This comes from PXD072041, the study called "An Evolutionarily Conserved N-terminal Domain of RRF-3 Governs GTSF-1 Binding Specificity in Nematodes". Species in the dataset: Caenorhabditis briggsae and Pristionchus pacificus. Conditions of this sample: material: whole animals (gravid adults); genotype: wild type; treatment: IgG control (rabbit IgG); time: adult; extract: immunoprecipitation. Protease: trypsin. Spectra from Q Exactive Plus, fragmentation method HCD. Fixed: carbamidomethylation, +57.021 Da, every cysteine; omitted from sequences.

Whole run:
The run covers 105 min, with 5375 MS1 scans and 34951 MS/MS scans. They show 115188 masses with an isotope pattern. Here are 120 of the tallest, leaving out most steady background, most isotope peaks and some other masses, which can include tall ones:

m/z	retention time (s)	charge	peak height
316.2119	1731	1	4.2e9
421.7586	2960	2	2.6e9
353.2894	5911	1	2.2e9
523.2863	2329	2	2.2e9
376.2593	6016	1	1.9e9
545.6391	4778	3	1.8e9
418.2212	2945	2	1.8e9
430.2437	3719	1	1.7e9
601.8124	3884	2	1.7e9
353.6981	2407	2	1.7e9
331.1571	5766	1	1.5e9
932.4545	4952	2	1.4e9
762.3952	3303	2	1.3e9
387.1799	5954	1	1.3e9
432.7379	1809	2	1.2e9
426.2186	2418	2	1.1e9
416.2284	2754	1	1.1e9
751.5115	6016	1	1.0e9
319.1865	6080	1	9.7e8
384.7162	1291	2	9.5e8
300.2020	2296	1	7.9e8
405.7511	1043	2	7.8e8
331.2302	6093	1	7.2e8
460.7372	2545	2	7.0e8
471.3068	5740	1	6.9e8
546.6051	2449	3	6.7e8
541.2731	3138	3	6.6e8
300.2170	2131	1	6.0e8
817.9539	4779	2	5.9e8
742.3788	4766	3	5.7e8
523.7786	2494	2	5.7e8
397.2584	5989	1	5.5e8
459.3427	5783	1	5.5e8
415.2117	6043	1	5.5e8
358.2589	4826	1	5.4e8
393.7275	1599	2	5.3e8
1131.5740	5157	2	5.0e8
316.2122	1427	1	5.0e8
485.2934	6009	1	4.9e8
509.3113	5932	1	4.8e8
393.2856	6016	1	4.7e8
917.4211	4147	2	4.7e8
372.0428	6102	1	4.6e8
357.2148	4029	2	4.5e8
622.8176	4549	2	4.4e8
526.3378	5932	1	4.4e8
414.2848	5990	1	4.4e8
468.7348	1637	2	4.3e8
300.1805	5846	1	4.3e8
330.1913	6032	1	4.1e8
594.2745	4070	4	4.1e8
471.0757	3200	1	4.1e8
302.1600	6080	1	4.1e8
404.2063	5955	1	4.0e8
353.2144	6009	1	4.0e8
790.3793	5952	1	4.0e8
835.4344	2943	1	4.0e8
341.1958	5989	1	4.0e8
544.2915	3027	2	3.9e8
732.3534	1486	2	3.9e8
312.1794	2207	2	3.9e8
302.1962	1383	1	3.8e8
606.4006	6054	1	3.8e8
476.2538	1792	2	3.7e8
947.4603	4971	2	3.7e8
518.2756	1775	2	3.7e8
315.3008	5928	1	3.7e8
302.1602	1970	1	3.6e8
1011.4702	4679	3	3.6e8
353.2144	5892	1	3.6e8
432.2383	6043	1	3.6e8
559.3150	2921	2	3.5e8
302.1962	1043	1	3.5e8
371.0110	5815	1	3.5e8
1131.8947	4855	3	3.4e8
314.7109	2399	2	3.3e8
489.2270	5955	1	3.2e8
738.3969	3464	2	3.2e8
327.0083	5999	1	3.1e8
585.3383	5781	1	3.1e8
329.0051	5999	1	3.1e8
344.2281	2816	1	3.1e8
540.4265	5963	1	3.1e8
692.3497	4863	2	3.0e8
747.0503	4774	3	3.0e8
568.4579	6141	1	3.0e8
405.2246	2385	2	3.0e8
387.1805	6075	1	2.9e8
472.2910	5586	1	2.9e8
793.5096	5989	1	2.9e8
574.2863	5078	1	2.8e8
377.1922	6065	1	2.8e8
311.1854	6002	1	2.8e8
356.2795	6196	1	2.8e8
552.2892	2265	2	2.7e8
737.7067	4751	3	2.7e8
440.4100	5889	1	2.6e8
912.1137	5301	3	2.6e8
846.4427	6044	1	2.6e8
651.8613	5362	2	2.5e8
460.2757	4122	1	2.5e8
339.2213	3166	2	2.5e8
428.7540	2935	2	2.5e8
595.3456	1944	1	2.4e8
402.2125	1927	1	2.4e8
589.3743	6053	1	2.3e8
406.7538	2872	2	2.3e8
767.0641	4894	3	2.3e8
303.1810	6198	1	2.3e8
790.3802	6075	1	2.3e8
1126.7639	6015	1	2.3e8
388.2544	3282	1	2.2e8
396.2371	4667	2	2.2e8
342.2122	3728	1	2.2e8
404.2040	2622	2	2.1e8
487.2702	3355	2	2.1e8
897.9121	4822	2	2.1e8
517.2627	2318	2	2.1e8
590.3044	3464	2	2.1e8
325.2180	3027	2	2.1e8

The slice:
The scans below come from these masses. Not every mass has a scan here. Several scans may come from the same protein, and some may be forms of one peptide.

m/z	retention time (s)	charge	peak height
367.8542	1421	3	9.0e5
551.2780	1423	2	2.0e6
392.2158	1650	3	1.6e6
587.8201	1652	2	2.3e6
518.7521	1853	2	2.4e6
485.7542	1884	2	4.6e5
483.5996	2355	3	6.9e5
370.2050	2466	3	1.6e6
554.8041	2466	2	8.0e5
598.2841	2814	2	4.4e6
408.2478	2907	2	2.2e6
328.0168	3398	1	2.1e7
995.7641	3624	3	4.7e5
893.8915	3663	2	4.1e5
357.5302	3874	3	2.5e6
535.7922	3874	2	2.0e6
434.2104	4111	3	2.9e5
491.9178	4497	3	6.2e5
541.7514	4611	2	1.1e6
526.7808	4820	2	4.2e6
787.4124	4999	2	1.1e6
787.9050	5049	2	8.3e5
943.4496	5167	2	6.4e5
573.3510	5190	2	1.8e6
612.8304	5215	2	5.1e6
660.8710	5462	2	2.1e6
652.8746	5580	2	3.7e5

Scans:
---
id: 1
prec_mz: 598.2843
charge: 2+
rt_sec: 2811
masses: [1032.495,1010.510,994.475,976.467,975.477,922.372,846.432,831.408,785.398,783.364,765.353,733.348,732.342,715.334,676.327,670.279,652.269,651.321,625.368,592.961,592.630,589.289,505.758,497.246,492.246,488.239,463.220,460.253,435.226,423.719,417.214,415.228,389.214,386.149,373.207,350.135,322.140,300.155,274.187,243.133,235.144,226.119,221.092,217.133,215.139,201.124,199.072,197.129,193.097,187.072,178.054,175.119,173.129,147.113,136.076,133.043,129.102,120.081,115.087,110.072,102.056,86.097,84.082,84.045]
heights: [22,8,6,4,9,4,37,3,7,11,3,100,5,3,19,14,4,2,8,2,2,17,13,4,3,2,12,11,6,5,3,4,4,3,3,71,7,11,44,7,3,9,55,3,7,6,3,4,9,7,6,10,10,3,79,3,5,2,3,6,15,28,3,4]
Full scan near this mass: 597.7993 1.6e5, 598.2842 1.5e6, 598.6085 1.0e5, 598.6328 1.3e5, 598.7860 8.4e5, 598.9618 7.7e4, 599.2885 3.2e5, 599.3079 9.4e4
Assignments: y1 at 175.12 | y2 at 274.19 | y3 at 389.21 | y4 at 460.25 | y5 at 589.29 | y6 at 676.33 | y7 at 733.35 | y8 at 846.43 | y8++ at 423.72 | y9 at 975.48 | y9++ at 488.24 | y10 at 1032.50 | b2 at 221.09 | b3 at 350.14 | b4 at 463.22 | b9 at 922.37 | y7-H2O at 715.33 | a2 at 193.10 | a3 at 322.14 | a4 at 435.23 | int(GE) at 187.07 | int(EL-CO) at 215.14 | int(EL) at 243.13 | int(GEL) at 300.16 | immonium E-H2O at 84.05 | immonium L/I at 86.10 | immonium E at 102.06 | immonium Y at 136.08
Top hit: YGELGSEADVR
Confidence: 99%
Protein: Ribosomal RNA-processing protein 40 (WBGene00278534, A0A2A6C4Z9, Pristionchus pacificus)

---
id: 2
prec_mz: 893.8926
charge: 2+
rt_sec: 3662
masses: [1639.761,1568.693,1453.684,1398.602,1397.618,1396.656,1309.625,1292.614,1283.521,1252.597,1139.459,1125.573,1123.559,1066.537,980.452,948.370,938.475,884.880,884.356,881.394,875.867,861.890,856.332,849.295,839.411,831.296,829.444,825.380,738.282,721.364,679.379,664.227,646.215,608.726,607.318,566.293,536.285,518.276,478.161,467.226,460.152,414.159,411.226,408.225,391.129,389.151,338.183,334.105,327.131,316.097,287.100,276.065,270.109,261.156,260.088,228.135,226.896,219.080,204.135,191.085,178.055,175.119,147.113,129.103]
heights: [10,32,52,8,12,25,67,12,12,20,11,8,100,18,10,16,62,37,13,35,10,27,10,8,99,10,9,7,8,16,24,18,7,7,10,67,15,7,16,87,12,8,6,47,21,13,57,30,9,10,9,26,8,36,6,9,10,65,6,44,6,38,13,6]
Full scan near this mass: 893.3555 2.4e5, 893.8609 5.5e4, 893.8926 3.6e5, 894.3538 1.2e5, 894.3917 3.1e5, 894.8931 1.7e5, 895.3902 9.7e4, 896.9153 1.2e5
Assignments: y1 at 175.12 | y2 at 338.18 | y3 at 467.23 | y4 at 566.29 | y5 at 679.38 | y6 at 839.41 | y7 at 938.48 | y8 at 1066.54 | y9 at 1123.56 | y10 at 1252.60 | y11 at 1309.63 | y12 at 1396.66 | y13 at 1453.68 | y14 at 1568.69 | y15 at 1639.76 | b2 at 219.08 | b3 at 334.11 | b4 at 391.13 | b5 at 478.16 | b7 at 664.23 | b9 at 849.30 | b10 at 948.37 | b3-CH4SO at 270.11 | b3-H2O at 316.10 | b4-CH4SO at 327.13 | b5-CH4SO at 414.16 | b5-H2O at 460.15 | b7-H2O at 646.22 | b9-H2O at 831.30 | a2 at 191.09 | prec-CH4SO++ at 861.89 | prec-H2O++ at 884.88 | int(QV) at 228.14 | int(DGS) at 260.09
Top hit: M[Oxidation]ADGSGEGQVCIVEYR
Confidence: 99%
Protein: Large ribosomal subunit protein uL10 (WBGene00112025, A0A8R1UDX0, Pristionchus pacificus)

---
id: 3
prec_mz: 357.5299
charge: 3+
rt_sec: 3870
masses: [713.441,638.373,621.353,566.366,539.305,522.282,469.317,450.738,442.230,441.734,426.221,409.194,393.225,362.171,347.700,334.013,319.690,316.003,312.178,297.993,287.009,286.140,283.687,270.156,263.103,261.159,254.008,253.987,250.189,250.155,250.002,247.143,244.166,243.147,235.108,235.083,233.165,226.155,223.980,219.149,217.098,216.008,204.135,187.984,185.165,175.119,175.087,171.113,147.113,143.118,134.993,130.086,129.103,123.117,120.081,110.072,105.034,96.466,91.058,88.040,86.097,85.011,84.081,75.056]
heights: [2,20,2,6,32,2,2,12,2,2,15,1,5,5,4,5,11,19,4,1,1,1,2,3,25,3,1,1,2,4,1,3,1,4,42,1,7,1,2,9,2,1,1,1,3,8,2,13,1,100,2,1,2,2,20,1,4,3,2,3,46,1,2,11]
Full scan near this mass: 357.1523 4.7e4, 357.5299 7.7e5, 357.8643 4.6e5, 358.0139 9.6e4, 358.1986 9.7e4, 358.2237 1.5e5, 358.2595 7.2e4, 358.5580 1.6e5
Assignments: y1 at 175.12 | y2 at 312.18 | y3 at 426.22 | y4 at 539.31 | y4++ at 270.16 | y5 at 638.37 | y5++ at 319.69 | y6++ at 393.23 | y7++ at 450.74 | b2 at 171.11 | b3 at 286.14 | y3-NH3 at 409.19 | y4-NH3 at 522.28 | y5-NH3 at 621.35 | y7-H2O++ at 441.73 | a2 at 143.12 | int(FV-CO) at 219.15 | int(DF-CO) at 235.11 | int(FV) at 247.14 | int(DF) at 263.10 | int(DFV) at 362.17 | immonium L/I at 86.10 | immonium D at 88.04 | immonium H at 110.07 | immonium F at 120.08
Top hit: GIDFVLNHR
Confidence: 99%
Protein: Large ribosomal subunit protein uL10 (WBGene00112025, A0A8R1UDX0, Pristionchus pacificus)

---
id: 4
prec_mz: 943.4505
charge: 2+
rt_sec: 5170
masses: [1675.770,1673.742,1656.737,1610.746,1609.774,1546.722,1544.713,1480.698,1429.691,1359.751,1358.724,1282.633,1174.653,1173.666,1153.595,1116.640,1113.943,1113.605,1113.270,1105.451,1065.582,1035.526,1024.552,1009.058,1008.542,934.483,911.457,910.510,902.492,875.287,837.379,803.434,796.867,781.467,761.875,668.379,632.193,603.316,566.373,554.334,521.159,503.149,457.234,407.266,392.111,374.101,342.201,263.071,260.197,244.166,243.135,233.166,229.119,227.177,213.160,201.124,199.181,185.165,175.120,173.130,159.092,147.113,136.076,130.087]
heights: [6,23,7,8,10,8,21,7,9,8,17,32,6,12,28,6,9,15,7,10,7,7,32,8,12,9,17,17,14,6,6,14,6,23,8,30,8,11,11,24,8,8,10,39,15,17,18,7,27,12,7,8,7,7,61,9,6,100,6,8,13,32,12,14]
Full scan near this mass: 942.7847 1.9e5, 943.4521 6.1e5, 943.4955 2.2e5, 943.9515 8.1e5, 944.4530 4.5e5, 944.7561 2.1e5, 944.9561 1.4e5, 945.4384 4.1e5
Assignments: y1 at 147.11 | y2 at 260.20 | y3 at 407.27 | y4 at 554.33 | y5 at 668.38 | y6 at 781.47 | y7 at 910.51 | y8 at 1024.55 | y9 at 1153.60 | y10 at 1282.63 | y11 at 1429.69 | y12 at 1544.71 | y13 at 1673.74 | y13++ at 837.38 | b2 at 213.16 | b3 at 342.20 | b4 at 457.23 | b9 at 1105.45 | y1-NH3 at 130.09 | y12-CH4SO at 1480.70 | y13-NH3 at 1656.74 | a2 at 185.17 | prec-CH4SO++ at 911.46 | int(IE) at 243.14 | int(DM[Oxidation]) at 263.07 | int(EDM[Oxidation]-H2O) at 374.10 | int(EDM[Oxidation]) at 392.11 | int(EDM[Oxidation]E) at 521.16
Top hit: VIEDM[Oxidation]EENELNFFIK
Confidence: 99%
Protein: Ribosomal RNA-processing protein 40 (WBGene00278534, A0A2A6C4Z9, Pristionchus pacificus)

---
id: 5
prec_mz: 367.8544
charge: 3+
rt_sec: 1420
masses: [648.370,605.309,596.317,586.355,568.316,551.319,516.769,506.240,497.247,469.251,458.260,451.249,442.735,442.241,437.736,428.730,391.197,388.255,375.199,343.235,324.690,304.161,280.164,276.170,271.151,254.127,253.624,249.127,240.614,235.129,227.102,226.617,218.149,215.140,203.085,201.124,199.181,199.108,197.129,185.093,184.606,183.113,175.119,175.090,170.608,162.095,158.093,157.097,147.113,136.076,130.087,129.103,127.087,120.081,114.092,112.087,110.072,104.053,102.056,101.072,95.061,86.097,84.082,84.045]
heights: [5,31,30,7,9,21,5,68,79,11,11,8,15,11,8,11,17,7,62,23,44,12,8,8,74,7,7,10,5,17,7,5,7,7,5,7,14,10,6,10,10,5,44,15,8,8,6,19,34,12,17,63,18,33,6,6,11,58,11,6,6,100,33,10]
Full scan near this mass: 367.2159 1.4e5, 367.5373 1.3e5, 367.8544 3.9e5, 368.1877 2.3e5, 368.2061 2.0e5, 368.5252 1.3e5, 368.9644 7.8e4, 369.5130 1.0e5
Assignments: y1 at 175.12 | y2 at 304.16 | y3 at 375.20 | y4 at 506.24 | y4++ at 253.62 | y5 at 605.31 | b2 at 271.15 | b3++ at 184.61 | b4 at 497.25 | b4++ at 249.13 | b5 at 596.32 | y1-NH3 at 158.09 | b2-NH3 at 254.13 | b4-NH3++ at 240.61 | a4 at 469.25 | int(MA-CO) at 175.09 | int(PE-CO) at 199.11 | int(MA) at 203.09 | int(PE) at 227.10 | immonium E-H2O at 84.05 | immonium E at 102.06 | immonium M at 104.05 | immonium R-NH3 at 112.09
Top hit: RNPEVMAER
Confidence: 99%
Protein: Ribosomal RNA-processing protein 40 (WBGene00278534, A0A2A6C4Z9, Pristionchus pacificus)

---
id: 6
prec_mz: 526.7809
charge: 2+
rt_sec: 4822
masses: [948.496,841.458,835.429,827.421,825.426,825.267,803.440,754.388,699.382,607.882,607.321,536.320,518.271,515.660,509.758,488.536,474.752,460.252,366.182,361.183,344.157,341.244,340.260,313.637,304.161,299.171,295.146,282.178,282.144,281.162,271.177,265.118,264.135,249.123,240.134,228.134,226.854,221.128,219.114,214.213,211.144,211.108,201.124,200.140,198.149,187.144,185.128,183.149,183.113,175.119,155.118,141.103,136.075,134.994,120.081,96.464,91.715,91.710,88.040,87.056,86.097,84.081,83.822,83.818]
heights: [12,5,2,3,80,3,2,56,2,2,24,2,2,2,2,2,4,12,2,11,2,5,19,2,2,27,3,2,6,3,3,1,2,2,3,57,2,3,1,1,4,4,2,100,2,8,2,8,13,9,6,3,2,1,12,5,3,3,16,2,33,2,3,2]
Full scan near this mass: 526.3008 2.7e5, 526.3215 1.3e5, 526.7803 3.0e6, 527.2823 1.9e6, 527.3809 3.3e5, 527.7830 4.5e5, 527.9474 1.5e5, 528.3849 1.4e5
Assignments: y1 at 175.12 | y2 at 304.16 | y3 at 361.18 | y4 at 460.25 | y5 at 607.32 | y6 at 754.39 | y7 at 825.43 | b2 at 228.13 | b3 at 299.17 | y3-NH3 at 344.16 | b2-NH3 at 211.11 | b3-H2O at 281.16 | b3-NH3 at 282.14 | a1 at 87.06 | a2 at 200.14 | a3 at 271.18 | prec-NH3++ at 518.27 | int(LA) at 185.13 | int(AF) at 219.11 | int(FF) at 295.15 | int(AFF) at 366.18 | immonium L/I at 86.10 | immonium F at 120.08
Top hit: NLAFFVGER
Confidence: 99%
Protein: Large ribosomal subunit protein uL10 (WBGene00112025, A0A8R1UDX0, Pristionchus pacificus)

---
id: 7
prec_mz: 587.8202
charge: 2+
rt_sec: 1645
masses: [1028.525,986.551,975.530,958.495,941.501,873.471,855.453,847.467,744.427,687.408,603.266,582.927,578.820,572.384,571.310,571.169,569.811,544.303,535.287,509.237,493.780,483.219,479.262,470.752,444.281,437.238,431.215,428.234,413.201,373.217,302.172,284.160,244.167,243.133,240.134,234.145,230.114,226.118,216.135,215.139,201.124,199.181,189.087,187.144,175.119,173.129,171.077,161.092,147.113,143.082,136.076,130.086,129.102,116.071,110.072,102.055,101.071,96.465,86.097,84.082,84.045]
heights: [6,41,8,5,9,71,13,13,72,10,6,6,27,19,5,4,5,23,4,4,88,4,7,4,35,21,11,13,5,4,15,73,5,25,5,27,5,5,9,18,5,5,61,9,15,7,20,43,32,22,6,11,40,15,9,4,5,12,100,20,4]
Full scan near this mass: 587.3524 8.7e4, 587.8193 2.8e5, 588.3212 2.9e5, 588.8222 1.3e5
Assignments: y1 at 147.11 | y2 at 234.15 | y4 at 444.28 | y5 at 572.38 | y6 at 687.41 | y7 at 744.43 | y8 at 873.47 | y8++ at 437.24 | y9 at 986.55 | y9++ at 493.78 | y10++ at 544.30 | b2 at 189.09 | b3 at 302.17 | b4 at 431.22 | b6 at 603.27 | b9 at 941.50 | b10 at 1028.53 | y1-H2O at 129.10 | y1-NH3 at 130.09 | y2-H2O at 216.14 | y8-H2O at 855.45 | y8-H2O++ at 428.23 | b2-H2O at 171.08 | b3-H2O at 284.16 | b4-H2O at 413.20 | a2 at 161.09 | prec-H2O++ at 578.82 | int(LS-CO) at 173.13 | int(TL-CO) at 187.14 | int(LS) at 201.12 | int(TL) at 215.14 | int(LE) at 243.13 | immonium E-H2O at 84.05 | immonium K-NH3 at 84.08 | immonium L/I at 86.10 | immonium E at 102.06
Top hit: STLEGDKPLSK
Confidence: 99%
Protein: Ribosomal RNA-processing protein 40 (WBGene00278534, A0A2A6C4Z9, Pristionchus pacificus)

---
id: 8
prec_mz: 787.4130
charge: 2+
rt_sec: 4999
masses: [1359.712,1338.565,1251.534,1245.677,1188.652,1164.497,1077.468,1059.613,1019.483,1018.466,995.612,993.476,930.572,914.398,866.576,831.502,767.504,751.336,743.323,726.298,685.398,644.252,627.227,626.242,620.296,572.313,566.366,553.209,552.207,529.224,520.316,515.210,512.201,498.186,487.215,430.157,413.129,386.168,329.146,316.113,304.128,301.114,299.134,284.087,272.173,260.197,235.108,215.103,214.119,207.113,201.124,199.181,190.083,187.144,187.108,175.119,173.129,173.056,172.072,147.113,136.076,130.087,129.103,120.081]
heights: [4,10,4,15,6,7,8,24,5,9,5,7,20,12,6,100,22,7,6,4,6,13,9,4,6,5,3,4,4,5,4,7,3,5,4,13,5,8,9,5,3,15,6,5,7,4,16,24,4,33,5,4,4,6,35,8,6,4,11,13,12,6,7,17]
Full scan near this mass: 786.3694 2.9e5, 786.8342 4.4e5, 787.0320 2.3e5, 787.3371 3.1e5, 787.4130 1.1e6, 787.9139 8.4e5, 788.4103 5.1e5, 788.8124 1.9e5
Assignments: y1 at 147.11 | y2 at 260.20 | y4 at 520.32 | y7 at 831.50 | y8 at 930.57 | y9 at 1059.61 | y10 at 1188.65 | y11 at 1245.68 | y12 at 1359.71 | b2 at 215.10 | b3 at 329.15 | b4 at 386.17 | b5 at 515.21 | b6 at 644.25 | b7 at 743.32 | y1-H2O at 129.10 | y1-NH3 at 130.09 | y7-CH4SO at 767.50 | y8-CH4SO at 866.58 | y9-CH4SO at 995.61 | b5-NH3 at 498.19 | b6-H2O at 626.24 | b6-NH3 at 627.23 | b7-NH3 at 726.30 | a2 at 187.11 | a5 at 487.22 | int(NG) at 172.07 | int(VN) at 214.12 | int(NGE) at 301.11 | int(GEE) at 316.11 | int(NGEE) at 430.16 | int(PTLM[Oxidation]L) at 572.31 | int(PTLM[Oxidation]LI) at 685.40
Top hit: DVNGEEVPTLM[Oxidation]LIK
Confidence: 99%
Protein: Large ribosomal subunit protein uL10 (WBGene00112025, A0A8R1UDX0, Pristionchus pacificus)

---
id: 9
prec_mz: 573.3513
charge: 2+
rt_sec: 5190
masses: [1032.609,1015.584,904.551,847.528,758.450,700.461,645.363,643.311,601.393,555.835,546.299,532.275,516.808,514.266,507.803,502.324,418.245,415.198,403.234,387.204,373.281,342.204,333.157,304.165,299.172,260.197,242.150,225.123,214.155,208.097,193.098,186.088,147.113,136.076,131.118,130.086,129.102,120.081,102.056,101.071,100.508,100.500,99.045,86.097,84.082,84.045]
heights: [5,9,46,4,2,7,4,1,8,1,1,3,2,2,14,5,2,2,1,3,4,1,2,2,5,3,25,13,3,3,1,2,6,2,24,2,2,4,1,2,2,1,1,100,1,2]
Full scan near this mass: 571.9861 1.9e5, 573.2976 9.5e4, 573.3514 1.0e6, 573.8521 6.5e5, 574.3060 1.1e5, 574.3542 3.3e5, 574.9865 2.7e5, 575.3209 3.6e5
Assignments: y1 at 147.11 | y2 at 260.20 | y3 at 373.28 | y4 at 502.32 | y5 at 601.39 | y6 at 700.46 | y7 at 847.53 | y8 at 904.55 | y9 at 1032.61 | y9++ at 516.81 | b2 at 242.15 | b3 at 299.17 | y1-H2O at 129.10 | y1-NH3 at 130.09 | y9-NH3 at 1015.58 | y9-H2O++ at 507.80 | b2-NH3 at 225.12 | a2 at 214.16 | int(QG) at 186.09 | int(GFV) at 304.17 | int(QGF) at 333.16 | int(VEL) at 342.20 | int(GFVV) at 403.23 | immonium E-H2O at 84.05 | immonium K-NH3 at 84.08 | immonium L/I at 86.10 | immonium Q at 101.07 | immonium E at 102.06 | immonium F at 120.08
Top hit: IQGFVVELLK
Confidence: 99%
Protein: Large ribosomal subunit protein uL10 (WBGene00112025, A0A8R1UDX0, Pristionchus pacificus)

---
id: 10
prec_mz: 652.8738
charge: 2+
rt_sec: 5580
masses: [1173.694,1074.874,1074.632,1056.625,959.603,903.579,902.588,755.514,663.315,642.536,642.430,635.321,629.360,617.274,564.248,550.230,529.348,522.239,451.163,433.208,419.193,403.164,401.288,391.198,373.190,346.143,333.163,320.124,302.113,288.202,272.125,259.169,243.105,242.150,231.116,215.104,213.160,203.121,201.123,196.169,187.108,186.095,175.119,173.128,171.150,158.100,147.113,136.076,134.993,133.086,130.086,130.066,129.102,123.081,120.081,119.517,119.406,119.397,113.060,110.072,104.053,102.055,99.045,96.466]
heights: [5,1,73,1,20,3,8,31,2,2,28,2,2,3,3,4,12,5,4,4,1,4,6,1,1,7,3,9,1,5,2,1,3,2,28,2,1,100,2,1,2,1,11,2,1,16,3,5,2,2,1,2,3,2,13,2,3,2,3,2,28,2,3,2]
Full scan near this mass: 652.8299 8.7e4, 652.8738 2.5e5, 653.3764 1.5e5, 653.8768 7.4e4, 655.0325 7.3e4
Assignments: y1 at 175.12 | y2 at 288.20 | y3 at 401.29 | y4 at 529.35 | y5 at 642.43 | y6 at 755.51 | y7 at 902.59 | y8 at 959.60 | y9 at 1074.63 | y10 at 1173.69 | b2 at 231.12 | b3 at 346.14 | b4 at 403.16 | b5 at 550.23 | b6 at 663.32 | y9-H2O at 1056.63 | a2 at 203.12 | a5 at 522.24 | a6 at 635.32 | int(VD-CO) at 187.11 | int(VD) at 215.10 | int(LQ) at 242.15 | int(VDG) at 272.13 | int(DGF) at 320.12 | int(VDGF) at 419.19 | int(DGFI) at 433.21 | immonium M at 104.05 | immonium F at 120.08
Top hit: MVDGFILQILR
Confidence: 99%
Protein: Ribosomal RNA-processing protein 40 (WBGene00278534, A0A2A6C4Z9, Pristionchus pacificus)

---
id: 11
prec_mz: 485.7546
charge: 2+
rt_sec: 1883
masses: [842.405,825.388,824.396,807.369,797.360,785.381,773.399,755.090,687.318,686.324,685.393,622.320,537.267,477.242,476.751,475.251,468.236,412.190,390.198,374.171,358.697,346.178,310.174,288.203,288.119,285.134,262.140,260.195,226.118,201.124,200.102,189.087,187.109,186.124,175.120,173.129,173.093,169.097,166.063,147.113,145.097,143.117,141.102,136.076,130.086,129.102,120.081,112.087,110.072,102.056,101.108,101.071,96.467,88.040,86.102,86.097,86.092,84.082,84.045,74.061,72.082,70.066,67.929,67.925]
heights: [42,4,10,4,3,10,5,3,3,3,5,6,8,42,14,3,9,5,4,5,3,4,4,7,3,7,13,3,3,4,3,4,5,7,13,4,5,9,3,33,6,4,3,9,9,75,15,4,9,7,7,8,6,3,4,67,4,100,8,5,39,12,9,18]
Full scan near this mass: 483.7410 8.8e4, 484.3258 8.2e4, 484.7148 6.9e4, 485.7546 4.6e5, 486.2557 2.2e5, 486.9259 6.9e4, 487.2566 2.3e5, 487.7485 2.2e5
Assignments: y1 at 147.11 | y2 at 262.14 | y3 at 390.20 | y4 at 537.27 | y6 at 785.38 | y7 at 842.41 | b2 at 186.12 | b7 at 824.40 | y1-H2O at 129.10 | y1-NH3 at 130.09 | b2-NH3 at 169.10 | b6-H2O++ at 346.18 | b7-NH3 at 807.37 | a1 at 101.11 | prec-H2O++ at 476.75 | prec-NH3++ at 477.24 | immonium T at 74.06 | immonium Q-NH3 at 84.05 | immonium K-NH3 at 84.08 | immonium D at 88.04 | immonium Q at 101.07 | immonium F at 120.08
Top hit: KGTFFQDK
Confidence: 99%
Protein: Ribosomal RNA-processing protein 40 (WBGene00278534, A0A2A6C4Z9, Pristionchus pacificus)

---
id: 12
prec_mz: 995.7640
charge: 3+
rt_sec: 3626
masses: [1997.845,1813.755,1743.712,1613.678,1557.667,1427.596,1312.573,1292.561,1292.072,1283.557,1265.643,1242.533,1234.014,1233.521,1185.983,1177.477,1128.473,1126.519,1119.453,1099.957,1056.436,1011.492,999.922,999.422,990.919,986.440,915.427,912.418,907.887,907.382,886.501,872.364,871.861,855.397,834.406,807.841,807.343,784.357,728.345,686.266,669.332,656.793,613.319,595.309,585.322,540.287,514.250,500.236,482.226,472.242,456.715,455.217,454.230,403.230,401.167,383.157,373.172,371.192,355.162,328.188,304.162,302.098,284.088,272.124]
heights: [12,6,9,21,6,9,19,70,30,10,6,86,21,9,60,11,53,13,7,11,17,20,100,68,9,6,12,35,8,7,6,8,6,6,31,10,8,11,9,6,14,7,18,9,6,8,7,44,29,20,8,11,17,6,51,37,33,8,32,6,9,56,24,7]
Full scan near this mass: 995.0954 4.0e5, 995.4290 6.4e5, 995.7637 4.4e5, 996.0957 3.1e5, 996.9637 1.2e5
Assignments: y2 at 304.16 | y3 at 403.23 | y4 at 540.29 | y5 at 669.33 | y6 at 784.36 | y7 at 855.40 | y8 at 912.42 | y8++ at 456.72 | y9 at 1011.49 | y10 at 1126.52 | y12 at 1312.57 | y12++ at 656.79 | y13 at 1427.60 | y15 at 1613.68 | y15++ at 807.34 | y16++ at 871.86 | y17 at 1813.76 | y17++ at 907.38 | y19 at 1997.85 | y19++ at 999.42 | y20++ at 1056.44 | y21++ at 1099.96 | y22++ at 1128.47 | y23++ at 1185.98 | y24++ at 1242.53 | y25++ at 1292.07 | b3 at 302.10 | b4 at 401.17 | b5 at 500.24 | b6 at 613.32 | b7 at 728.35 | b10 at 986.44 | y19-NH3++ at 990.92 | y22-H2O++ at 1119.45 | y23-NH3++ at 1177.48 | y24-H2O++ at 1233.52 | y24-NH3++ at 1234.01 | y25-NH3++ at 1283.56 | b3-H2O at 284.09 | b4-H2O at 383.16 | b5-H2O at 482.23 | b6-H2O at 595.31 | a4 at 373.17 | a5 at 472.24 | a6 at 585.32 | int(GDV) at 272.12 | int(VLD) at 328.19 | int(GDVV) at 371.19 | y15++ 13C at 807.84 | y16++ 13C at 872.36 | y17++ 13C at 907.89 | y19++ 13C at 999.92
Top hit: EGDVVLDGSNPSAEGEDGEDVGADEHVER with an M+2 precursor
Confidence: 99%
Protein: Large ribosomal subunit protein uL10 (WBGene00112025, A0A8R1UDX0, Pristionchus pacificus)

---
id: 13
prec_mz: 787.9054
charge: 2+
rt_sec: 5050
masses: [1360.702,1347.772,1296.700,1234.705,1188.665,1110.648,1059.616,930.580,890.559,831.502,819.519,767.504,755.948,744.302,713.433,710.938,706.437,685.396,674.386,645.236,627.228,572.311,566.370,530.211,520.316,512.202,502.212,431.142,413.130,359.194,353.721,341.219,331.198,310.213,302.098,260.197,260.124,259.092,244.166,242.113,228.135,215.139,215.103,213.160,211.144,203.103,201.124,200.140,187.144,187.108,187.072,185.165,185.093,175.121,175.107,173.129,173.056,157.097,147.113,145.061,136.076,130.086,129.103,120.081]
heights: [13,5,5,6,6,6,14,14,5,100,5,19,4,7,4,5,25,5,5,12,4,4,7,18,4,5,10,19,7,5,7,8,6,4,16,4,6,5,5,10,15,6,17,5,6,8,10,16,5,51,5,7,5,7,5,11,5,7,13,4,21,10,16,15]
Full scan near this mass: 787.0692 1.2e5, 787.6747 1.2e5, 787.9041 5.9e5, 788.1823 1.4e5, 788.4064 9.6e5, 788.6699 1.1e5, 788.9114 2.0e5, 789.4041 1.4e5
Compared with scan 8, the neutral mass is about 0.98 Da heavier. The peaks in common include that scan's b2, y1, y2, y4, y7, y8, y9 and y10. Moved by the same mass: that scan's b6 to 645.24, b7 to 744.30, y12 to 1360.70.
Assignments: y1 at 147.11 | y2 at 260.20 | y4 at 520.32 | y7 at 831.50 | y8 at 930.58 | y9 at 1059.62 | y10 at 1188.67 | y12 at 1360.70 | b2 at 215.10 | b6 at 645.24 | b7 at 744.30 | y1-H2O at 129.10 | y1-NH3 at 130.09 | y7-CH4SO at 767.50 | y12-CH4SO at 1296.70 | b6-H2O at 627.23 | a2 at 187.11 | int(N[Deamidated]GE) at 302.10 | int(N[Deamidated]GEE) at 431.14 | int(PTLM[Oxidation]L) at 572.31 | int(PTLM[Oxidation]LI) at 685.40
Top hit: DVN[Deamidated]GEEVPTLM[Oxidation]LIK
Confidence: 98%
Protein: Large ribosomal subunit protein uL10 (WBGene00112025, A0A8R1UDX0, Pristionchus pacificus)

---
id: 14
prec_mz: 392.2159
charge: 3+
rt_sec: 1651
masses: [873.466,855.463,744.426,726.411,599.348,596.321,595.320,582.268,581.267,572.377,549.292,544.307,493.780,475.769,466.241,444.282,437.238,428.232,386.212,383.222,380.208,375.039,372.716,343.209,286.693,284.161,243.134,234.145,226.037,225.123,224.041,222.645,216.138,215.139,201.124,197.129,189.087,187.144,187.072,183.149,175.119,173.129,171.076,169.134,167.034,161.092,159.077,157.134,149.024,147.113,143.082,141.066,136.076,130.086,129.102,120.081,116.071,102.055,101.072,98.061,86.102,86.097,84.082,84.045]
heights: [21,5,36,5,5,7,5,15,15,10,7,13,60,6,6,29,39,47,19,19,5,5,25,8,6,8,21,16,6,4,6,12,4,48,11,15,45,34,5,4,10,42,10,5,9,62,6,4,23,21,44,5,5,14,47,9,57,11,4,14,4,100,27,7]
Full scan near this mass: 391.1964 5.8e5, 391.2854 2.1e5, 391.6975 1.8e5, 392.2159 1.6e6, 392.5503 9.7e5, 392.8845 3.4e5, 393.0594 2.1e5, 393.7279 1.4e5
Same neutral mass as scan 7, in a different charge state and at about the same time. The peaks in common include that scan's y2, y4, y5, y7, y8, y8++, y9++ and y10++.
Assignments: y1 at 147.11 | y2 at 234.15 | y4 at 444.28 | y4++ at 222.65 | y5 at 572.38 | y5++ at 286.69 | y7 at 744.43 | y7++ at 372.72 | y8 at 873.47 | y8++ at 437.24 | y9++ at 493.78 | y10++ at 544.31 | b2 at 189.09 | y1-H2O at 129.10 | y1-NH3 at 130.09 | y7-H2O at 726.41 | y8-H2O at 855.46 | y8-H2O++ at 428.23 | b2-H2O at 171.08 | b3-H2O at 284.16 | a2 at 161.09 | prec-H2O+++ at 386.21 | int(EG-CO) at 159.08 | int(LS-CO) at 173.13 | int(EG) at 187.07 | int(TL-CO) at 187.14 | int(TL-H2O) at 197.13 | int(LS) at 201.12 | int(TL) at 215.14 | int(LE-H2O) at 225.12 | int(LE) at 243.13 | immonium E-H2O at 84.05 | immonium K-NH3 at 84.08 | immonium L/I at 86.10 | immonium E at 102.06
Top hit: STLEGDKPLSK
Confidence: 99%
Protein: Ribosomal RNA-processing protein 40 (WBGene00278534, A0A2A6C4Z9, Pristionchus pacificus)

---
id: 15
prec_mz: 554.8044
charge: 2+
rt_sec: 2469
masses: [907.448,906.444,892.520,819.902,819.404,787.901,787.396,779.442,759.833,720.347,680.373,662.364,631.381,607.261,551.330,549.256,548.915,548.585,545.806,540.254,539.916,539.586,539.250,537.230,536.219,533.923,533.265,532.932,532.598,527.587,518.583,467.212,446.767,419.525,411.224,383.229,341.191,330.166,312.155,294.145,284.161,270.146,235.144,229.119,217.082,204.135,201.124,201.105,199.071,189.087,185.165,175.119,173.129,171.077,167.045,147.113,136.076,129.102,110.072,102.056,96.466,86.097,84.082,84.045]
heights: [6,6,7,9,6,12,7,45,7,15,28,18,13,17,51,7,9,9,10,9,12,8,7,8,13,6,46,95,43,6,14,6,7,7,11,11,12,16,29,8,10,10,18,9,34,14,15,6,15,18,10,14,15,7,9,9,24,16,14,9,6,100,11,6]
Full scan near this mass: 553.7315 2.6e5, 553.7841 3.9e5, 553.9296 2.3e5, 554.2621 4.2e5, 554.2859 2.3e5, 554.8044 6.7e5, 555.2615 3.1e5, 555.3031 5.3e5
Assignments: y1 at 147.11 | y2 at 204.14 | y3 at 341.19 | y5 at 551.33 | y6 at 680.37 | y7 at 779.44 | y8 at 892.52 | y8++ at 446.77 | b2 at 217.08 | b3 at 330.17 | y1-H2O at 129.10 | y6-H2O at 662.36 | b2-H2O at 199.07 | b3-H2O at 312.16 | b4-H2O at 411.22 | a1 at 102.06 | a2 at 189.09 | int(SI-CO) at 173.13 | int(SI) at 201.12 | int(VE) at 229.12 | immonium E-H2O at 84.05 | immonium K-NH3 at 84.08 | immonium L/I at 86.10 | immonium H at 110.07
Top hit: ESIVEPLHGK
Confidence: 99%
Protein: Ribosomal RNA-processing protein 40 (WBGene00278534, A0A2A6C4Z9, Pristionchus pacificus)

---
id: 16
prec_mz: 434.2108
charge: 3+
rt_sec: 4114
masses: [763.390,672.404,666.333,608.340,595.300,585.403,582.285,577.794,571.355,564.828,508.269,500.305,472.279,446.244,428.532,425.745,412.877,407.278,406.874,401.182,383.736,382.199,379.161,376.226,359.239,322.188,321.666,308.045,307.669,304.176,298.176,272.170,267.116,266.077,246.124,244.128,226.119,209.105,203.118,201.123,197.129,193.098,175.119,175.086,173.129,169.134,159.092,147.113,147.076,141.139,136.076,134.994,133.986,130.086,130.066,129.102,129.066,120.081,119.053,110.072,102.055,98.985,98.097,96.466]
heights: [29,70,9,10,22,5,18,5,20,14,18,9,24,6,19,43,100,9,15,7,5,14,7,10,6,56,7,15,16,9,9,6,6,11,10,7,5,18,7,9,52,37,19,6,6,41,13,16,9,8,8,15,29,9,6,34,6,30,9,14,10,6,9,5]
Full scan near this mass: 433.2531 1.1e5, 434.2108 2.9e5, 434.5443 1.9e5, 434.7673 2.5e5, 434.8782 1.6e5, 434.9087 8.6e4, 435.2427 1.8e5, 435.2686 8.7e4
Assignments: y1 at 175.12 | y2 at 322.19 | y3 at 508.27 | y4 at 595.30 | y5 at 666.33 | y6 at 763.39 | y6++ at 382.20 | y7++ at 446.24 | y2-H2O at 304.18 | y3-NH3++ at 246.12 | a2 at 267.12 | prec-CH4SO+++ at 412.88 | prec-NH3+++ at 428.53 | immonium F at 120.08 | immonium W at 159.09
Top hit: M[Oxidation]FDKPASWFR
Confidence: 99%
Protein: Ribosomal RNA-processing protein 40 (WBGene00278534, A0A2A6C4Z9, Pristionchus pacificus)

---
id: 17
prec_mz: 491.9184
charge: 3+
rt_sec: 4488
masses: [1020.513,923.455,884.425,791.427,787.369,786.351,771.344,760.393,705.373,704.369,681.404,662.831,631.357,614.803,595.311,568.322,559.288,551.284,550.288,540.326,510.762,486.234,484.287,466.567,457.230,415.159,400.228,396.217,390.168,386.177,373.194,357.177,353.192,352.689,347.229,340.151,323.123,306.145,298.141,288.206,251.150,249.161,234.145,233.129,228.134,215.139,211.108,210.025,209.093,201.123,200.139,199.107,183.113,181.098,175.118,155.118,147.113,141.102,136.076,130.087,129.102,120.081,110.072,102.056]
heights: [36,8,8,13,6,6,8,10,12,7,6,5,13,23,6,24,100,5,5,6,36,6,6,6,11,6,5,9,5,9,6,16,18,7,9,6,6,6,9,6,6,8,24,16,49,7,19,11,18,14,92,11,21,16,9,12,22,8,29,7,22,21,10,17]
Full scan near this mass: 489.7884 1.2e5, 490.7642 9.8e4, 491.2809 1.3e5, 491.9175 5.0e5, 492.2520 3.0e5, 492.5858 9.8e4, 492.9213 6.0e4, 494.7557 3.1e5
Assignments: y1 at 147.11 | y2 at 234.15 | y3 at 347.23 | y4 at 484.29 | y5 at 631.36 | y6 at 760.39 | y7 at 923.46 | y8 at 1020.51 | y8++ at 510.76 | y9++ at 559.29 | y9+++ at 373.19 | b2 at 228.13 | b3 at 357.18 | b5 at 551.28 | y1-H2O at 129.10 | y1-NH3 at 130.09 | y9-H2O++ at 550.29 | y10-H2O++ at 614.80 | b2-NH3 at 211.11 | b3-NH3 at 340.15 | a2 at 200.14 | int(LS-H2O) at 183.11 | int(LS) at 201.12 | int(HL) at 251.15 | int(PYE) at 390.17 | int(PPYEFH) at 771.34 | immonium E at 102.06 | immonium H at 110.07 | immonium F at 120.08 | immonium Y at 136.08
Top hit: NLEPPYEFHLSK
Confidence: 99%
Protein: Ribosomal RNA-processing protein 40 (WBGene00278534, A0A2A6C4Z9, Pristionchus pacificus)

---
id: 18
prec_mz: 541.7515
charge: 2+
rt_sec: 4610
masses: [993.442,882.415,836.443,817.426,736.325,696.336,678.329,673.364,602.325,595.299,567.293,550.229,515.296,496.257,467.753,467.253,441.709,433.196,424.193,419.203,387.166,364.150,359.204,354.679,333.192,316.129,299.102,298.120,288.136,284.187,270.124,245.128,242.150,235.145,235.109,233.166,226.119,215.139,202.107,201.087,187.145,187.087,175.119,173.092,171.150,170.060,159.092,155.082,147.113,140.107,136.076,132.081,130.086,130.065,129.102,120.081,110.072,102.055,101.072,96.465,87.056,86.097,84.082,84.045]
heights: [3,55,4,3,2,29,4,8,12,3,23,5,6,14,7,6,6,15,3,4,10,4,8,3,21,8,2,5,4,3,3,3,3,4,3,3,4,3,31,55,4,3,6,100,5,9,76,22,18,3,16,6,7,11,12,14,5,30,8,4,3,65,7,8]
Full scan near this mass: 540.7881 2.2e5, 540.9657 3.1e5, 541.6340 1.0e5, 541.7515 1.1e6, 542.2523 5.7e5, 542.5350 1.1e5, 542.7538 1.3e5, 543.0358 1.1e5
Assignments: y1 at 147.11 | y2 at 333.19 | y3 at 496.26 | y4 at 567.29 | y5 at 696.34 | y6 at 882.42 | y6++ at 441.71 | b2 at 201.09 | b3 at 387.17 | y1-H2O at 129.10 | y1-NH3 at 130.09 | y5-H2O at 678.33 | y6-NH3++ at 433.20 | y7-H2O at 993.44 | a2 at 173.09 | int(AY) at 235.11 | int(EW-CO) at 288.14 | int(EW-H2O) at 298.12 | int(EW) at 316.13 | int(EAY) at 364.15 | int(WEAY) at 550.23 | immonium E-H2O at 84.05 | immonium K-NH3 at 84.08 | immonium E at 102.06 | immonium Y at 136.08 | immonium W at 159.09
Top hit: AEWEAYWK
Confidence: 99%
Protein: Ribosomal RNA-processing protein 40 (WBGene00278534, A0A2A6C4Z9, Pristionchus pacificus)

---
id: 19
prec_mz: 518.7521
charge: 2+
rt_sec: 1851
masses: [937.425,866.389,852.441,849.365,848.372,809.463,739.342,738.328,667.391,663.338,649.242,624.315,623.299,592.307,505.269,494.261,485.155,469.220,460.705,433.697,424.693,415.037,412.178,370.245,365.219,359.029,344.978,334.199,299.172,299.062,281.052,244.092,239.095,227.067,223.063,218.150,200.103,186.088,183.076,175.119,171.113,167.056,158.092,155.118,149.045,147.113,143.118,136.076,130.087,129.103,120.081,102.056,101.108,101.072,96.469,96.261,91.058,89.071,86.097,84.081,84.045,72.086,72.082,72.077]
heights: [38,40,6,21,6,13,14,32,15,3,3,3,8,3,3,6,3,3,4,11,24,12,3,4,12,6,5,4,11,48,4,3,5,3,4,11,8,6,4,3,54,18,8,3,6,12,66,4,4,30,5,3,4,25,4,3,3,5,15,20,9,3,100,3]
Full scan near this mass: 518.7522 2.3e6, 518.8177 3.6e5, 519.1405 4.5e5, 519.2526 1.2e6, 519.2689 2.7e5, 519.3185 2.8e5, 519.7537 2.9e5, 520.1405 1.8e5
Assignments: y1 at 147.11 | y2 at 218.15 | y3 at 365.22 | y4 at 494.26 | y5 at 623.30 | y6 at 738.33 | y7 at 866.39 | y7++ at 433.70 | y8 at 937.43 | y8++ at 469.22 | b2 at 171.11 | b3 at 299.17 | y1-H2O at 129.10 | y1-NH3 at 130.09 | y7-H2O at 848.37 | y7-NH3 at 849.37 | y7-H2O++ at 424.69 | y8-NH3++ at 460.71 | a2 at 143.12 | int(AQ) at 200.10 | int(QD) at 244.09 | immonium V at 72.08 | immonium E-H2O at 84.05 | immonium K-NH3 at 84.08 | immonium Q at 101.07 | immonium K at 101.11 | immonium E at 102.06 | immonium F at 120.08
Top hit: VAQDEEFAK
Confidence: 99%
Protein: Ribosomal RNA-processing protein 40 (WBGene00278534, A0A2A6C4Z9, Pristionchus pacificus)

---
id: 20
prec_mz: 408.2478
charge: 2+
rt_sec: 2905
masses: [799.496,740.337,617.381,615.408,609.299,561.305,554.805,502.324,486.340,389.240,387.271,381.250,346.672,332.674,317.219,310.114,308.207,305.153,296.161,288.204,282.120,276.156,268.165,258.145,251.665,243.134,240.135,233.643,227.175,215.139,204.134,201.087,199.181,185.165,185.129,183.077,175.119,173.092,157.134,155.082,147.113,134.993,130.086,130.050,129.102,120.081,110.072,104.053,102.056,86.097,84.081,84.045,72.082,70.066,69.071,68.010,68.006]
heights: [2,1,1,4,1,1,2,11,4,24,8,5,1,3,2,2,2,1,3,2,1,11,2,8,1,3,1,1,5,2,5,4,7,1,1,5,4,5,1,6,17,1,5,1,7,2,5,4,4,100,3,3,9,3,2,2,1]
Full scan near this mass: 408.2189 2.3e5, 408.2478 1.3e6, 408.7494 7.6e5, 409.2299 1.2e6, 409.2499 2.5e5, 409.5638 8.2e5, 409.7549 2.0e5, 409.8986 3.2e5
Assignments: y1 at 147.11 | y2 at 276.16 | y3 at 389.24 | y4 at 502.32 | y4++ at 251.67 | y5 at 615.41 | y5++ at 308.21 | b2 at 201.09 | y1-H2O at 129.10 | y1-NH3 at 130.09 | y2-H2O at 258.15 | b2-H2O at 183.08 | b3-H2O at 296.16 | a1 at 102.06 | a2 at 173.09 | int(AL-CO) at 157.13 | int(AL) at 185.13 | int(LI-CO) at 199.18 | int(IE-CO) at 215.14 | int(LI) at 227.18 | int(IE) at 243.13 | immonium E-H2O at 84.05 | immonium K-NH3 at 84.08 | immonium L/I at 86.10
Top hit: EALIIEK
Confidence: 85%
Close rivals: other (confidence 15%)
Protein: Large ribosomal subunit protein uL10 (WBGene00112025, A0A8R1UDX0, Pristionchus pacificus)

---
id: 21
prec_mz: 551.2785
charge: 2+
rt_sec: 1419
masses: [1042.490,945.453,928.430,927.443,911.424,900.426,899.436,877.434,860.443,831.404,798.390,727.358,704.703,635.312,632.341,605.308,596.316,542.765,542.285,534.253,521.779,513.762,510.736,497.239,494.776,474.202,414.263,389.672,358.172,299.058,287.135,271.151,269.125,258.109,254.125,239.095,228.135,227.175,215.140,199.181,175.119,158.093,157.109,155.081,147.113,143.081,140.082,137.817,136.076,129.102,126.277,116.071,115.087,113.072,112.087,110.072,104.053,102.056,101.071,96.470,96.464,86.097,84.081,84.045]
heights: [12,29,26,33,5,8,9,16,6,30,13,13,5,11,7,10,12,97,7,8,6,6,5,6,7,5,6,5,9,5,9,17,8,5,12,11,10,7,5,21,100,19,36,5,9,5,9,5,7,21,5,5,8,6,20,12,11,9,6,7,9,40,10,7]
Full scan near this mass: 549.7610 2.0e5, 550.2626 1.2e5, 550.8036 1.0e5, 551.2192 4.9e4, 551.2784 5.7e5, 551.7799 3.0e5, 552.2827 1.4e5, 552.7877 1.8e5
Same neutral mass as scan 5, at another charge and at about the same time. Shared peaks include scan 5's b2, b5, y1 and y5.
Assignments: y1 at 175.12 | y5 at 605.31 | y7 at 831.40 | y8 at 945.45 | b2 at 271.15 | b5 at 596.32 | b6 at 727.36 | b7 at 798.39 | b8 at 927.44 | y1-H2O at 157.11 | y1-NH3 at 158.09 | y2-NH3 at 287.14 | y3-NH3 at 358.17 | y8-NH3 at 928.43 | b2-NH3 at 254.13 | a8 at 899.44 | prec-NH3++ at 542.77 | immonium E-H2O at 84.05 | immonium E at 102.06 | immonium M at 104.05 | immonium R-NH3 at 112.09
Top hit: RNPEVMAER
Confidence: 99%
Protein: Ribosomal RNA-processing protein 40 (WBGene00278534, A0A2A6C4Z9, Pristionchus pacificus)

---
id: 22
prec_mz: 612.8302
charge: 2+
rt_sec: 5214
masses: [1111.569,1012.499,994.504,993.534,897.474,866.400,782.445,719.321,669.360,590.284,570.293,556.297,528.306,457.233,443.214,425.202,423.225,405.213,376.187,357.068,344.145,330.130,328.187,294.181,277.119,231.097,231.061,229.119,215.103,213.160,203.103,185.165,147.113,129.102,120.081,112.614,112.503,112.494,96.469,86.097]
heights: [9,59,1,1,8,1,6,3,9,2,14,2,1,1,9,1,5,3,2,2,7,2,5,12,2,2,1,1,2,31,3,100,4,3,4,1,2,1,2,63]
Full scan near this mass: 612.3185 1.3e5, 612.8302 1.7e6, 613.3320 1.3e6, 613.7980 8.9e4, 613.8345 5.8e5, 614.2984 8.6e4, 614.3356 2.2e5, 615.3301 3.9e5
Assignments: y1 at 147.11 | y2 at 294.18 | y3 at 423.23 | y4 at 570.29 | y5 at 669.36 | y6 at 782.45 | y7 at 897.47 | y8 at 1012.50 | y9 at 1111.57 | b2 at 213.16 | b3 at 328.19 | b4 at 443.21 | b5 at 556.30 | y1-H2O at 129.10 | y3-H2O at 405.21 | b4-H2O at 425.20 | a2 at 185.17 | a5 at 528.31 | int(VD) at 215.10 | int(DL) at 229.12 | int(DD) at 231.06 | int(FE) at 277.12 | int(VDD) at 330.13 | int(DDL) at 344.15 | int(VFE) at 376.19 | immonium L/I at 86.10 | immonium F at 120.08
Top hit: LVDDLVFEFK
Confidence: 99%
Protein: Large ribosomal subunit protein uL10 (WBGene00112025, A0A8R1UDX0, Pristionchus pacificus)

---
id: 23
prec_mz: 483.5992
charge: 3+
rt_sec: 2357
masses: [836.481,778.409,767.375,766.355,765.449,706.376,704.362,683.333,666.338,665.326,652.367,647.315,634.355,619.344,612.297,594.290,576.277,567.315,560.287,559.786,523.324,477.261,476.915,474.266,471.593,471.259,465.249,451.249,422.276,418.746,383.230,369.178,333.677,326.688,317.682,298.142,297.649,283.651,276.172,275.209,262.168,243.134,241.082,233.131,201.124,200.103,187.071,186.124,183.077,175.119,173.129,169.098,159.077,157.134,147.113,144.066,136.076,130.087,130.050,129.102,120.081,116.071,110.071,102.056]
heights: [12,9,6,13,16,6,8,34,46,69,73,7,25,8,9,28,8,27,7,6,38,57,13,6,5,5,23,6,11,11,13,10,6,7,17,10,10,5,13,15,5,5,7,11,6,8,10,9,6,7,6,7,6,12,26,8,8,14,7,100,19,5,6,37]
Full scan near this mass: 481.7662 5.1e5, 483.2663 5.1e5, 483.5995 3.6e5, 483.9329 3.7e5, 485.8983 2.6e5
Assignments: y1 at 147.11 | y2 at 275.21 | y3 at 422.28 | y4 at 523.32 | y4++ at 262.17 | y5 at 652.37 | y5++ at 326.69 | y6 at 765.45 | y6++ at 383.23 | y7 at 836.48 | y7++ at 418.75 | y10++ at 567.32 | b2 at 187.07 | b6 at 612.30 | b7 at 683.33 | y1-H2O at 129.10 | y1-NH3 at 130.09 | y5-H2O at 634.36 | y5-H2O++ at 317.68 | y8-H2O++ at 474.27 | b3-NH3 at 298.14 | b5-H2O at 465.25 | b6-H2O at 594.29 | b6-H2O++ at 297.65 | b7-H2O at 665.33 | b8-H2O at 778.41 | a1 at 102.06 | a2 at 159.08 | prec-H2O+++ at 477.26 | int(PA) at 169.10 | int(GK) at 186.12 | int(IE) at 243.13 | int(FK) at 276.17 | int(PAEA) at 369.18 | immonium F at 120.08
Top hit: EGKPAEAIETFKK with an M+1 precursor
Confidence: 99%
Protein: Large ribosomal subunit protein uL10 (WBGene00112025, A0A8R1UDX0, Pristionchus pacificus)

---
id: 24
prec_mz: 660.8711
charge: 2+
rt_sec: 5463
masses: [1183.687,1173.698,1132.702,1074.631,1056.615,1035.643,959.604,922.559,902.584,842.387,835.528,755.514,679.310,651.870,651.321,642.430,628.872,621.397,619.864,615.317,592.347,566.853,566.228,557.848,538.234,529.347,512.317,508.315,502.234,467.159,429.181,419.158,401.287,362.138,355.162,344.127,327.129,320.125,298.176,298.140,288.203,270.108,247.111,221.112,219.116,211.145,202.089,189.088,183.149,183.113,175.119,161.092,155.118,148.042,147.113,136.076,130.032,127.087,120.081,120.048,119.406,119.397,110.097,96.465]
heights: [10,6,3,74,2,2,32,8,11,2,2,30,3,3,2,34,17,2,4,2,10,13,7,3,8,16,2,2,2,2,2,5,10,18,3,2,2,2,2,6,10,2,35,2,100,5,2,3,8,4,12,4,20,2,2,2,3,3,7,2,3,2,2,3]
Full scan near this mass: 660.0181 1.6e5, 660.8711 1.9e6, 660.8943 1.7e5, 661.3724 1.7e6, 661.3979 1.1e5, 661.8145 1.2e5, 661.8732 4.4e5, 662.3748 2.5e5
Compared with scan 10, the neutral mass is about 15.99 Da heavier. Recurring here: that scan's y3, y4, y5, y6, y7, y8, y9 and y10. Moved by the same mass: scan 10's b2 to 247.11, b3 to 362.14, b4 to 419.16, b5 to 566.23, b6 to 679.31.
Assignments: y1 at 175.12 | y2 at 288.20 | y3 at 401.29 | y4 at 529.35 | y5 at 642.43 | y6 at 755.51 | y7 at 902.58 | y8 at 959.60 | y9 at 1074.63 | y10 at 1173.70 | b2 at 247.11 | b3 at 362.14 | b4 at 419.16 | b5 at 566.23 | b6 at 679.31 | y4-NH3 at 512.32 | y9-H2O at 1056.62 | b2-CH4SO at 183.11 | b3-CH4SO at 298.14 | b3-H2O at 344.13 | b4-CH4SO at 355.16 | b6-CH4SO at 615.32 | a1 at 120.05 | a2 at 219.12 | a5 at 538.23 | a6 at 651.32 | prec-CH4SO++ at 628.87 | prec-H2O++ at 651.87 | int(DGF) at 320.13 | immonium F at 120.08
Top hit: M[Oxidation]VDGFILQILR
Confidence: 99%
Protein: Ribosomal RNA-processing protein 40 (WBGene00278534, A0A2A6C4Z9, Pristionchus pacificus)

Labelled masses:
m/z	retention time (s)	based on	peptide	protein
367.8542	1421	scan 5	RNPEVMAER	Ribosomal RNA-processing protein 40 (A0A2A6C4Z9)
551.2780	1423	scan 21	RNPEVMAER	Ribosomal RNA-processing protein 40 (A0A2A6C4Z9)
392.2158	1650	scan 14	STLEGDKPLSK	Ribosomal RNA-processing protein 40 (A0A2A6C4Z9)
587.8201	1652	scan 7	STLEGDKPLSK	Ribosomal RNA-processing protein 40 (A0A2A6C4Z9)
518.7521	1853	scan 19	VAQDEEFAK	Ribosomal RNA-processing protein 40 (A0A2A6C4Z9)
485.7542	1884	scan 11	KGTFFQDK	Ribosomal RNA-processing protein 40 (A0A2A6C4Z9)
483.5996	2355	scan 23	EGKPAEAIETFKK with an M+1 precursor	Large ribosomal subunit protein uL10 (A0A8R1UDX0)
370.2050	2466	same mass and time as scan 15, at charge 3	ESIVEPLHGK	Ribosomal RNA-processing protein 40 (A0A2A6C4Z9)
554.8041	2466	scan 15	ESIVEPLHGK	Ribosomal RNA-processing protein 40 (A0A2A6C4Z9)
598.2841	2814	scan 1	YGELGSEADVR	Ribosomal RNA-processing protein 40 (A0A2A6C4Z9)
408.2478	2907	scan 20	EALIIEK	Large ribosomal subunit protein uL10 (A0A8R1UDX0)
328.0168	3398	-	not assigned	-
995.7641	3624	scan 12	EGDVVLDGSNPSAEGEDGEDVGADEHVER with an M+2 precursor	Large ribosomal subunit protein uL10 (A0A8R1UDX0)
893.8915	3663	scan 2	M[Oxidation]ADGSGEGQVCIVEYR	Large ribosomal subunit protein uL10 (A0A8R1UDX0)
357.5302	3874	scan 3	GIDFVLNHR	Large ribosomal subunit protein uL10 (A0A8R1UDX0)
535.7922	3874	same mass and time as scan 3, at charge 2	GIDFVLNHR	Large ribosomal subunit protein uL10 (A0A8R1UDX0)
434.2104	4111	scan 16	M[Oxidation]FDKPASWFR	Ribosomal RNA-processing protein 40 (A0A2A6C4Z9)
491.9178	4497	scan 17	NLEPPYEFHLSK	Ribosomal RNA-processing protein 40 (A0A2A6C4Z9)
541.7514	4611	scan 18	AEWEAYWK	Ribosomal RNA-processing protein 40 (A0A2A6C4Z9)
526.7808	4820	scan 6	NLAFFVGER	Large ribosomal subunit protein uL10 (A0A8R1UDX0)
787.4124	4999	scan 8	DVNGEEVPTLM[Oxidation]LIK	Large ribosomal subunit protein uL10 (A0A8R1UDX0)
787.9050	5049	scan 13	DVN[Deamidated]GEEVPTLM[Oxidation]LIK	Large ribosomal subunit protein uL10 (A0A8R1UDX0)
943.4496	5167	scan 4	VIEDM[Oxidation]EENELNFFIK	Ribosomal RNA-processing protein 40 (A0A2A6C4Z9)
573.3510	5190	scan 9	IQGFVVELLK	Large ribosomal subunit protein uL10 (A0A8R1UDX0)
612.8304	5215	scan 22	LVDDLVFEFK	Large ribosomal subunit protein uL10 (A0A8R1UDX0)
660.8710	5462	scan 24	M[Oxidation]VDGFILQILR	Ribosomal RNA-processing protein 40 (A0A2A6C4Z9)
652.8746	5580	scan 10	MVDGFILQILR	Ribosomal RNA-processing protein 40 (A0A2A6C4Z9)

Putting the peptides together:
- Scans 1, 4, 5, 7, 10, 11, 14, 15, 16, 17, 18, 19, 21 and 24: 11 peptides of Ribosomal RNA-processing protein 40 (WBGene00278534, A0A2A6C4Z9, Pristionchus pacificus). These scans cover residues 264-271, 292-311, 350-360, 380-405, 420-428, 451-458, 460-482 and 490-498 of its 510 residues.
- Scans 2, 3, 6, 8, 9, 12, 13, 20, 22 and 23: 9 peptides of Large ribosomal subunit protein uL10 (WBGene00112025, A0A8R1UDX0, Pristionchus pacificus). These scans cover residues 396-405, 413-450, 481-493, 495-504 and 510-555 of its 556 residues.